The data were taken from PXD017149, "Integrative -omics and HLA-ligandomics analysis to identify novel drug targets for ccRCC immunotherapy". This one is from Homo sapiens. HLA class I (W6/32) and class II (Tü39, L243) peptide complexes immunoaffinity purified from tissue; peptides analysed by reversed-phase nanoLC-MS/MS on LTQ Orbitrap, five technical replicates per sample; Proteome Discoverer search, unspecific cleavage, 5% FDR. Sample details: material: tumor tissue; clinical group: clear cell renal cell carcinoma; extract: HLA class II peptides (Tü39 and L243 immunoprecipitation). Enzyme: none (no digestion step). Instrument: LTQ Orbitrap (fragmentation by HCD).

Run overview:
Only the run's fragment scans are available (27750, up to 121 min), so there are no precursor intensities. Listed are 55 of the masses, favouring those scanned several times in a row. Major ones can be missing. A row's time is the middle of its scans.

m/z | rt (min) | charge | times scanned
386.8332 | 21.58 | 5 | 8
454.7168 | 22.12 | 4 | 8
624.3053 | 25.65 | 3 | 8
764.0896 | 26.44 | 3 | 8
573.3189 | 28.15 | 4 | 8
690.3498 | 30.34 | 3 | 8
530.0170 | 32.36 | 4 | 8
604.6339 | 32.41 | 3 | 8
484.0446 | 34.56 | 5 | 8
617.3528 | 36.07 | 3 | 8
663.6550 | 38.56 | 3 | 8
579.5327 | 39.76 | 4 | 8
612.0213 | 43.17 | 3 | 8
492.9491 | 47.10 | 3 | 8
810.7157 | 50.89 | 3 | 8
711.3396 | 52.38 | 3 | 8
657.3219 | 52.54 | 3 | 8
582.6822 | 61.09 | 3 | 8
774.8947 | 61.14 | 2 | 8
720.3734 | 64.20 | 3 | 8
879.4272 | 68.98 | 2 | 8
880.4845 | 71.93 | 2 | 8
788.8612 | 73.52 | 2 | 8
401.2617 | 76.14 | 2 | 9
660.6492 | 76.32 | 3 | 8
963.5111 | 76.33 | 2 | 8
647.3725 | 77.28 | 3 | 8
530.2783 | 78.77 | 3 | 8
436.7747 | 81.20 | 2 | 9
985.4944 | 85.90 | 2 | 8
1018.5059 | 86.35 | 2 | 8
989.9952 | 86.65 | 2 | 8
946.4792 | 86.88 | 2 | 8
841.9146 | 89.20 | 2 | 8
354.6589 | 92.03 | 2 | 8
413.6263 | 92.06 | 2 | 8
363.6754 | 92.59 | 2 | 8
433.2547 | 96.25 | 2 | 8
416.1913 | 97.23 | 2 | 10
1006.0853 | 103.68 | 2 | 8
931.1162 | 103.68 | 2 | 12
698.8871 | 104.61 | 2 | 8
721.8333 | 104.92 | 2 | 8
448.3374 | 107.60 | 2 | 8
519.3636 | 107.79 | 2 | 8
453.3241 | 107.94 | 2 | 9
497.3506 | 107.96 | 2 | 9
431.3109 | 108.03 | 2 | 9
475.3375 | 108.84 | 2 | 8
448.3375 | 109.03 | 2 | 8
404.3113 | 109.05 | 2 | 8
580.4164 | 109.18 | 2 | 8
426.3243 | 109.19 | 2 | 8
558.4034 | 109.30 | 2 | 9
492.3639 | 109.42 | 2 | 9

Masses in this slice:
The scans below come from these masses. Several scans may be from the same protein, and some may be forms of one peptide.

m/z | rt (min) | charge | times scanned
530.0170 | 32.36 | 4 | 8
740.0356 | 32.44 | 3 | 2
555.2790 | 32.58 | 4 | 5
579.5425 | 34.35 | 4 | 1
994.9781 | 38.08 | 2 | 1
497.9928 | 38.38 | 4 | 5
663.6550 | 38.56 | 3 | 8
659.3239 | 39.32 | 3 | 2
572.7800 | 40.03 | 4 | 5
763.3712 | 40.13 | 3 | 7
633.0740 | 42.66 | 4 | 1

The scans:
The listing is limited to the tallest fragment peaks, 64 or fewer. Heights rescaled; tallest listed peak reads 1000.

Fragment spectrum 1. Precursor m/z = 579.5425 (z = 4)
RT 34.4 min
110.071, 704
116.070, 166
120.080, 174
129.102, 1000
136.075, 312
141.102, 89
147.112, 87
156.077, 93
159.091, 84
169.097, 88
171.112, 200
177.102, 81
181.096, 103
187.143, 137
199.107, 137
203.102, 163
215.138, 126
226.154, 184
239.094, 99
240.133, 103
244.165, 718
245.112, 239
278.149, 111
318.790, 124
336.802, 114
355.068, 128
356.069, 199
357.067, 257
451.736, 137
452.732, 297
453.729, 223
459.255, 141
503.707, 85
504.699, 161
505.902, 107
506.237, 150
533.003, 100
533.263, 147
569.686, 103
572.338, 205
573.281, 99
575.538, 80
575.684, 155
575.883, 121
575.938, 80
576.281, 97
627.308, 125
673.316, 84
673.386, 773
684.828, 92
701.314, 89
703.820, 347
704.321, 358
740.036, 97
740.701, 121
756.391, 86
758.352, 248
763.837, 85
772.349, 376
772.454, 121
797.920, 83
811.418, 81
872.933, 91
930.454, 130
What each peak is:
147.11,y1
244.17,y2
459.26,y4
572.34,y5
673.39,y6
772.45,y7
872.93,y15(2+)
930.45,y16(2+)
740.04,y19(3+)
199.11,b2
703.82,b12(2+)
772.35,b13(2+)
129.10,y1-H2O
226.15,y2-H2O
181.10,b2-H2O
763.84,b13-NH3(2+)
171.11,a2
110.07,immonium H
136.08,immonium Y
704.32,b12(2+) M+1
Potential peptides:
1. PTEKDEYACRVNHVTLSQPK (prob. 99%)

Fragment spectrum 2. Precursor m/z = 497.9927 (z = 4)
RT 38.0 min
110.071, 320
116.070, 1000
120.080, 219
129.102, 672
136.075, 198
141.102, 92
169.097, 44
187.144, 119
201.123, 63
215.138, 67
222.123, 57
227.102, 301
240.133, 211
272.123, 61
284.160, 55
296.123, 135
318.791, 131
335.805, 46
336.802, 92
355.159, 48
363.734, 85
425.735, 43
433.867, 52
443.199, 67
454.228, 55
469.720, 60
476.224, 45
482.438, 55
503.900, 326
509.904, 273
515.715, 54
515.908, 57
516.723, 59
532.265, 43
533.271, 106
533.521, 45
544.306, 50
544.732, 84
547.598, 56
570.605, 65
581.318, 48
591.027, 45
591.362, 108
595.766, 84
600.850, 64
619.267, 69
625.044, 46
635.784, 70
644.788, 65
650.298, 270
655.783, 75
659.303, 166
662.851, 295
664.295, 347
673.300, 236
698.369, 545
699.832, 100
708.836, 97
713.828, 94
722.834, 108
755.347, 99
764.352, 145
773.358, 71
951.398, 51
What each peak is:
116.07,y1
673.30,b11(2+)
722.83,b12(2+)
773.36,b13(2+)
515.91,b13(3+)
227.10,y2-NH3
240.13,b2-H2O
355.16,b3-H2O
595.77,b10-H2O(2+)
664.30,b11-H2O(2+)
713.83,b12-H2O(2+)
764.35,b13-H2O(2+)
110.07,immonium H
136.08,immonium Y
Potential peptides:
1. EKDEYACRVNHVTLSQP (prob. 90%)

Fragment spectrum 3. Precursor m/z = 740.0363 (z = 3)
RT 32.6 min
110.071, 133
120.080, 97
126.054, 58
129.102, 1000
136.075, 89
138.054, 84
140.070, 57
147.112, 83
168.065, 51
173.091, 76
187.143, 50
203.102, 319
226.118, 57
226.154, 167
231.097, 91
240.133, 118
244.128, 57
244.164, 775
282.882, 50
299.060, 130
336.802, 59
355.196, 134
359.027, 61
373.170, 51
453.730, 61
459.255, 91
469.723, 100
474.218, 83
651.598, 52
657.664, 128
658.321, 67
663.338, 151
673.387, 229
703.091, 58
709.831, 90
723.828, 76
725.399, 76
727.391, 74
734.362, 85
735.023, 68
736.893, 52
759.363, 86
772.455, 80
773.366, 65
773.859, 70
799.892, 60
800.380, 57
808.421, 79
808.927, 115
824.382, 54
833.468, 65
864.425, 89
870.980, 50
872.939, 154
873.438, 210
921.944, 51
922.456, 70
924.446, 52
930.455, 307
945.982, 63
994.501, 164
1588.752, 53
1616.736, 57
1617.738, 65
Against scan 1, the neutral mass is about 97.05 Da lighter. Shared peaks include that scan's y1, y2, y4, y6, y7, y15(2+) and y16(2+). Shifted by that mass, divided by the ion's charge: scan 1's b13(2+) to 723.83 (b12(2+) here).
What each peak is:
147.11,y1
244.16,y2
459.26,y4
673.39,y6
772.46,y7
808.42,y14(2+)
872.94,y15(2+)
930.46,y16(2+)
994.50,y17(2+)
663.34,y17(3+)
231.10,b2
474.22,b4
723.83,b12(2+)
129.10,y1-H2O
226.15,y2-H2O
355.20,y3-NH3
864.43,y15-NH3(2+)
921.94,y16-NH3(2+)
203.10,a2
734.36,precursor-NH3(3+)
226.12,QP internal
244.13,KD internal
373.17,EKD internal
110.07,immonium H
136.08,immonium Y
808.93,y14(2+) M+1
873.44,y15(2+) M+1
Potential peptides:
1. TEKDEYACRVNHVTLSQPK (prob. 99%)

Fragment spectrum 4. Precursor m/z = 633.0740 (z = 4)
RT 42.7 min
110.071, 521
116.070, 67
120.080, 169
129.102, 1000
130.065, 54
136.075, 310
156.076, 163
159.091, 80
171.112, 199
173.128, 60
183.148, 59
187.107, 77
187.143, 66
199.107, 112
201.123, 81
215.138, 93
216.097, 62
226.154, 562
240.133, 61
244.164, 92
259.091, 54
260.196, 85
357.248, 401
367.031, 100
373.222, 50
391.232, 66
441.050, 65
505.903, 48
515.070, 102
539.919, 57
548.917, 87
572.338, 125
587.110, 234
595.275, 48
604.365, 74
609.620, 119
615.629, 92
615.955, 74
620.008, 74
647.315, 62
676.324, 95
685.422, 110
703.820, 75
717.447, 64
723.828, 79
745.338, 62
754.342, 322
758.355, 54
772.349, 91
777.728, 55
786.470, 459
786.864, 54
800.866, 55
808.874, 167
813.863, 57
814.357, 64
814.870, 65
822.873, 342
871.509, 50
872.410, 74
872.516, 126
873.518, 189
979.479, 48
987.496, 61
What each peak is:
260.20,y2
357.25,y3
572.34,y5
685.42,y6
786.47,y7
777.73,y20(3+)
199.11,b2
754.34,b13(2+)
822.87,b14(2+)
548.92,b14(3+)
872.41,b15(2+)
615.63,b16(3+)
979.48,b17(2+)
745.34,b13-H2O(2+)
813.86,b14-H2O(2+)
814.36,b14-NH3(2+)
171.11,a2
173.13,VT-CO internal
187.14,TL-CO internal
201.12,VT internal
215.14,TL internal
216.10,SQ internal
226.15,PK internal
110.07,immonium H
136.08,immonium Y
Potential peptides:
1. TPTEKDEYACRVNHVTLSQPKI (prob. 90%)

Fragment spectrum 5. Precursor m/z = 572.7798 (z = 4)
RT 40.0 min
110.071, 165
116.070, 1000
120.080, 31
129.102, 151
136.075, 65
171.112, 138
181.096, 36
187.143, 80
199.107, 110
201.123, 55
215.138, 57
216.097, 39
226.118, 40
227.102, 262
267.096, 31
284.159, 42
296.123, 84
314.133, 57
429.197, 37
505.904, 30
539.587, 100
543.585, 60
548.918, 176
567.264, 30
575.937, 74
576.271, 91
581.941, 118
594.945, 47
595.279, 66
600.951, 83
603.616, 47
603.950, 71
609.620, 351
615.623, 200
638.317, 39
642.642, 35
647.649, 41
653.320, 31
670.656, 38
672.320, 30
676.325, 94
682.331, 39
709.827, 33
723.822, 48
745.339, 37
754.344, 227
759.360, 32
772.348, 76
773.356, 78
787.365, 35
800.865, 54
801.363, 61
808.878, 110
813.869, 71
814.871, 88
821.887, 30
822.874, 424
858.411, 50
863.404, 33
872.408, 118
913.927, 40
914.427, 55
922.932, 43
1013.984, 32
Against scan 4, this peptide measures about 241.18 Da lighter. Recurring here: scan 4's b2, b13(2+), b14(2+), b14(3+), b15(2+) and b16(3+). Moved by the same mass: that scan's y3 to 116.07 (y1 here).
What each peak is:
116.07,y1
199.11,b2
429.20,b4
672.32,b6
801.36,b7
754.34,b13(2+)
822.87,b14(2+)
548.92,b14(3+)
872.41,b15(2+)
581.94,b15(3+)
922.93,b16(2+)
615.62,b16(3+)
653.32,b17(3+)
682.33,b18(3+)
226.12,y2-H2O
227.10,y2-NH3
314.13,y3-NH3
181.10,b2-H2O
745.34,b13-H2O(2+)
813.87,b14-H2O(2+)
863.40,b15-H2O(2+)
913.93,b16-H2O(2+)
914.43,b16-NH3(2+)
1013.98,b18-H2O(2+)
171.11,a2
187.14,TL-CO internal
201.12,VT internal
215.14,TL internal
216.10,SQ internal
110.07,immonium H
136.08,immonium Y
Potential peptides:
1. TPTEKDEYACRVNHVTLSQP (prob. 99%)

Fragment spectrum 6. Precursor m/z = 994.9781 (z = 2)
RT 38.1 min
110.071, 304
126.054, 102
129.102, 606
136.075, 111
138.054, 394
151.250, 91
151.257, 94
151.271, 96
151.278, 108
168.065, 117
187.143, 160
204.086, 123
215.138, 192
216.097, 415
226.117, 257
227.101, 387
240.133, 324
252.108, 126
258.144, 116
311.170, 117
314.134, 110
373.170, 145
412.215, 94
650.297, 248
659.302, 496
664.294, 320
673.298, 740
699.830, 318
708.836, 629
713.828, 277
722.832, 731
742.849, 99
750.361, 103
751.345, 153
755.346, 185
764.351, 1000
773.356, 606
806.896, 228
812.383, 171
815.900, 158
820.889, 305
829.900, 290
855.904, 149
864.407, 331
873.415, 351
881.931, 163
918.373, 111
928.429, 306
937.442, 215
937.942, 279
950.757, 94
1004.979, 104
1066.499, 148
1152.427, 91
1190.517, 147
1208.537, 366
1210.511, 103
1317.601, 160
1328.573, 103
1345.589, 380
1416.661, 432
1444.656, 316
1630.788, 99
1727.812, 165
Same neutral mass as scan 2, at another charge and at about the same time. Shared peaks include that scan's b11(2+), b12(2+) and b13(2+).
What each peak is:
258.14,b2
373.17,b3
1208.54,b10
1345.59,b11
673.30,b11(2+)
1444.66,b12
722.83,b12(2+)
773.36,b13(2+)
829.90,b14(2+)
873.42,b15(2+)
937.44,b16(2+)
226.12,y2-H2O
227.10,y2-NH3
314.13,y3-NH3
240.13,b2-H2O
1190.52,b10-H2O
1328.57,b11-NH3
664.29,b11-H2O(2+)
713.83,b12-H2O(2+)
764.35,b13-H2O(2+)
820.89,b14-H2O(2+)
1727.81,b15-H2O
864.41,b15-H2O(2+)
928.43,b16-H2O(2+)
1317.60,a11
1416.66,a12
187.14,TL-CO internal
215.14,TL internal
216.10,SQ internal
252.11,NH internal
110.07,immonium H
136.08,immonium Y
937.94,b16(2+) M+1
Potential peptides:
1. EKDEYACRVNHVTLSQP (prob. 99%)

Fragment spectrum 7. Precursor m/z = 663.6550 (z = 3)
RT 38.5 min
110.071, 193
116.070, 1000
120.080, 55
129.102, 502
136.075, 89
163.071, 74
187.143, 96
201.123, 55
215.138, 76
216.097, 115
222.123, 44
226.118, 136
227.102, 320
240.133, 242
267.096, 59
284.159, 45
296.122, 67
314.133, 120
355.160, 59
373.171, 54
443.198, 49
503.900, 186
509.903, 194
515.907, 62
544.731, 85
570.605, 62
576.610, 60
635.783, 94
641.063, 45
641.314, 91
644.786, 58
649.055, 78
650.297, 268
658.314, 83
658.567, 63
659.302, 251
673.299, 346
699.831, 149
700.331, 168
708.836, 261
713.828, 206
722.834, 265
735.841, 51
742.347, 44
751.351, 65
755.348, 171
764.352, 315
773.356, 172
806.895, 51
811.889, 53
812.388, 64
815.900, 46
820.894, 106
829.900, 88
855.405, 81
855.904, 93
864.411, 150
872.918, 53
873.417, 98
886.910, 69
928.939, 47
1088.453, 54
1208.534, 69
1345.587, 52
Same neutral mass as scan 2, at another charge and at about the same time. Recurring here: that scan's b11(2+), b12(2+), b13(2+) and y1.
What each peak is:
116.07,y1
373.17,b3
1208.53,b10
1345.59,b11
673.30,b11(2+)
722.83,b12(2+)
773.36,b13(2+)
829.90,b14(2+)
873.42,b15(2+)
226.12,y2-H2O
227.10,y2-NH3
314.13,y3-NH3
240.13,b2-H2O
355.16,b3-H2O
713.83,b12-H2O(2+)
764.35,b13-H2O(2+)
820.89,b14-H2O(2+)
864.41,b15-H2O(2+)
928.94,b16-NH3(2+)
187.14,TL-CO internal
201.12,VT internal
215.14,TL internal
216.10,SQ internal
110.07,immonium H
136.08,immonium Y
Potential peptides:
1. EKDEYACRVNHVTLSQP (prob. 99%)

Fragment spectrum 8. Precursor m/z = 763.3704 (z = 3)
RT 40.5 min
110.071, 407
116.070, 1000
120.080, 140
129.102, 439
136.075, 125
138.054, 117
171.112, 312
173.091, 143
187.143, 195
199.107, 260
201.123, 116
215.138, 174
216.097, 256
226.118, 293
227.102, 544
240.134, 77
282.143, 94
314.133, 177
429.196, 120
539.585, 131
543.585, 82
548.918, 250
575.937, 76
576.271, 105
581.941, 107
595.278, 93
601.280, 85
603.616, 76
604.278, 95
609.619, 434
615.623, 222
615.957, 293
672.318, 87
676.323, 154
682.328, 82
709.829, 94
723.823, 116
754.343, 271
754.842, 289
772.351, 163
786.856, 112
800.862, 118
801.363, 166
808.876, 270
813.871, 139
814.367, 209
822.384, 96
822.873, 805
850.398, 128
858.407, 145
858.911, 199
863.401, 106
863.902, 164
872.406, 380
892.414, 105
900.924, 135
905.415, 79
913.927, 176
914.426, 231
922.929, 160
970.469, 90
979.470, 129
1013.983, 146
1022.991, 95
The same neutral mass as scan 5, in a different charge state and at about the same time. Shared peaks include that scan's b4, b6, b7, b13(2+), b14(2+), b15(2+), b16(2+) and y1.
What each peak is:
116.07,y1
199.11,b2
429.20,b4
672.32,b6
801.36,b7
754.34,b13(2+)
822.87,b14(2+)
872.41,b15(2+)
922.93,b16(2+)
979.47,b17(2+)
1022.99,b18(2+)
226.12,y2-H2O
227.10,y2-NH3
314.13,y3-NH3
282.14,b3-H2O
813.87,b14-H2O(2+)
814.37,b14-NH3(2+)
863.40,b15-H2O(2+)
913.93,b16-H2O(2+)
914.43,b16-NH3(2+)
970.47,b17-H2O(2+)
1013.98,b18-H2O(2+)
171.11,a2
187.14,TL-CO internal
201.12,VT internal
215.14,TL internal
216.10,SQ internal
110.07,immonium H
136.08,immonium Y
754.84,b13(2+) M+1
863.90,b15-H2O(2+) M+1
Potential peptides:
1. TPTEKDEYACRVNHVTLSQP (prob. 99%)

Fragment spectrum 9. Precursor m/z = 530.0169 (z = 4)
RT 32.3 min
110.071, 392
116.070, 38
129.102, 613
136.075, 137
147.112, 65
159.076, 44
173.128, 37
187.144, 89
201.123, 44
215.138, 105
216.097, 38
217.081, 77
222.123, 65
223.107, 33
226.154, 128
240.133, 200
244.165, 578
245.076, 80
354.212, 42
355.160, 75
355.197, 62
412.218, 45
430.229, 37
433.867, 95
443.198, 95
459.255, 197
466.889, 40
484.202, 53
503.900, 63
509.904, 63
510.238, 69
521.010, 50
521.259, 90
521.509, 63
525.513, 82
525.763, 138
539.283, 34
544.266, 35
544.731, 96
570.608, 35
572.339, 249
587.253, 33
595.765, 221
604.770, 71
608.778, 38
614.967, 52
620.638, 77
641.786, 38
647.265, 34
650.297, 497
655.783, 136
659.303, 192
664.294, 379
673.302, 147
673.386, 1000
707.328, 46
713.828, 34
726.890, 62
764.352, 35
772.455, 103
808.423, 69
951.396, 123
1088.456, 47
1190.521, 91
Relative to scan 3, this peptide measures about 101.05 Da lighter. Shared peaks include that scan's y1, y2, y4, y6, y7 and y14(2+). Shifted by that mass, divided by the ion's charge: scan 3's b12(2+) to 673.30 (b11(2+) here).
What each peak is:
147.11,y1
244.17,y2
459.26,y4
572.34,y5
673.39,y6
772.46,y7
726.89,y13(2+)
808.42,y14(2+)
539.28,y14(3+)
620.64,y16(3+)
604.77,b10(2+)
673.30,b11(2+)
129.10,y1-H2O
226.15,y2-H2O
354.21,y3-H2O
355.20,y3-NH3
240.13,b2-H2O
355.16,b3-H2O
484.20,b4-H2O
647.27,b5-H2O
1190.52,b10-H2O
595.77,b10-H2O(2+)
664.29,b11-H2O(2+)
713.83,b12-H2O(2+)
764.35,b13-H2O(2+)
525.51,precursor-H2O(4+)
525.76,precursor-NH3(4+)
173.13,VT-CO internal
187.14,TL-CO internal
201.12,VT internal
215.14,TL internal
216.10,SQ internal
217.08,DE-CO internal
245.08,DE internal
430.23,TLSQ internal
110.07,immonium H
136.08,immonium Y
Potential peptides:
1. EKDEYACRVNHVTLSQPK (prob. 99%)

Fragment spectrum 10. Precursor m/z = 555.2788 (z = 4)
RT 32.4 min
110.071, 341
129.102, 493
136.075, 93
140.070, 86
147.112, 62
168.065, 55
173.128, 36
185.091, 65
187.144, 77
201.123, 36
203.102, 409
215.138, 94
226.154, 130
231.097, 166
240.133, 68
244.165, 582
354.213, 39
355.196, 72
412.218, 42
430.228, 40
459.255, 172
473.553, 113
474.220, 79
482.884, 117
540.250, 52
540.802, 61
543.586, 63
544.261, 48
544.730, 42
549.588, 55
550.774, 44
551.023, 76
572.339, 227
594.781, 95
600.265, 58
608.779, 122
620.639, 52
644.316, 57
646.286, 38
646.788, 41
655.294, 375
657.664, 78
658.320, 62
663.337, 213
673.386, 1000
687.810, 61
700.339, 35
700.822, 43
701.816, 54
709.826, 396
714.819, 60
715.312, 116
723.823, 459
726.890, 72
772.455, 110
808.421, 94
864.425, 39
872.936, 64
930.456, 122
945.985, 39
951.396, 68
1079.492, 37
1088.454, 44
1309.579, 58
The same neutral mass as scan 3, at another charge and at about the same time. Shared peaks include that scan's y2, y4, y6, y7, y14(2+), y15(2+), y16(2+) and y17(3+).
What each peak is:
147.11,y1
244.17,y2
459.26,y4
572.34,y5
673.39,y6
772.46,y7
726.89,y13(2+)
808.42,y14(2+)
872.94,y15(2+)
930.46,y16(2+)
620.64,y16(3+)
663.34,y17(3+)
231.10,b2
474.22,b4
1309.58,b11
655.29,b11(2+)
723.82,b12(2+)
482.88,b12(3+)
549.59,b14(3+)
129.10,y1-H2O
226.15,y2-H2O
354.21,y3-H2O
355.20,y3-NH3
864.43,y15-NH3(2+)
646.29,b11-H2O(2+)
714.82,b12-H2O(2+)
715.31,b12-NH3(2+)
203.10,a2
550.77,precursor-H2O(4+)
551.02,precursor-NH3(4+)
173.13,VT-CO internal
187.14,TL-CO internal
201.12,VT internal
215.14,TL internal
430.23,TLSQ internal
110.07,immonium H
136.08,immonium Y
646.79,b11-H2O(2+) M+1
Potential peptides:
1. TEKDEYACRVNHVTLSQPK (prob. 99%)

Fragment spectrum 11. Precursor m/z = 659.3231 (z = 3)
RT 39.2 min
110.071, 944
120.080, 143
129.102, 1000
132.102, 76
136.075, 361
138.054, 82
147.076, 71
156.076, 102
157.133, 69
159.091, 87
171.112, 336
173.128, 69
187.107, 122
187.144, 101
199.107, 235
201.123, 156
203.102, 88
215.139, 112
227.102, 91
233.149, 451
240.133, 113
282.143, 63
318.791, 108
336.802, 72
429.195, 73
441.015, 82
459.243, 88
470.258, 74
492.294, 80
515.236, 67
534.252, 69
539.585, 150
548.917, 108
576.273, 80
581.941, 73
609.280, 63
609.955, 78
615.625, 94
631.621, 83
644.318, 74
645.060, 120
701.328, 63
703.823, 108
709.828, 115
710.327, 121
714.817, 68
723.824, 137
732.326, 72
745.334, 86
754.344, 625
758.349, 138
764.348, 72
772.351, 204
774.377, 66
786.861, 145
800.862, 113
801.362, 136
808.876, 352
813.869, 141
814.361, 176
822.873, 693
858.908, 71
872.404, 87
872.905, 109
Compared with scan 8, this peptide measures about 312.14 Da lighter. Shared peaks include scan 8's b2, b4, b7, b13(2+), b14(2+) and b15(2+).
What each peak is:
132.10,y1
233.15,y2
710.33,y12(2+)
774.38,y13(2+)
199.11,b2
429.20,b4
801.36,b7
754.34,b13(2+)
822.87,b14(2+)
872.40,b15(2+)
215.14,y2-H2O
644.32,y11-NH3(2+)
701.33,y12-H2O(2+)
282.14,b3-H2O
745.33,b13-H2O(2+)
813.87,b14-H2O(2+)
814.36,b14-NH3(2+)
171.11,a2
173.13,VT-CO internal
201.12,VT internal
110.07,immonium H
136.08,immonium Y
872.91,b15(2+) M+1
Potential peptides:
1. TPTEKDEYACRVNHVTL (prob. 99%)

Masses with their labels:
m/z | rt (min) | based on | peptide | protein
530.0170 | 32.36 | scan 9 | EKDEYACRVNHVTLSQPK | B2M
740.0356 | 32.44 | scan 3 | TEKDEYACRVNHVTLSQPK | B2M
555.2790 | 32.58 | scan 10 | TEKDEYACRVNHVTLSQPK | B2M
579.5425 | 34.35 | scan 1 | PTEKDEYACRVNHVTLSQPK | B2M
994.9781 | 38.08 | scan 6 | EKDEYACRVNHVTLSQP | B2M
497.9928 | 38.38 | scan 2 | EKDEYACRVNHVTLSQP | B2M
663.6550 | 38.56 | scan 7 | EKDEYACRVNHVTLSQP | B2M
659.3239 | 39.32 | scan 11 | TPTEKDEYACRVNHVTL | B2M
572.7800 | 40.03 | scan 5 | TPTEKDEYACRVNHVTLSQP | B2M
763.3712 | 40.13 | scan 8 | TPTEKDEYACRVNHVTLSQP | B2M
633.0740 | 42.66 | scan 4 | TPTEKDEYACRVNHVTLSQPKI | B2M

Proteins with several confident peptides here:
- Scans 1, 2, 3, 4, 5, 6, 7, 8, 9, 10 and 11: 7 peptides of Beta-2-microglobulin (B2M, P61769). These scans cover residues 91-112 of its 119 residues.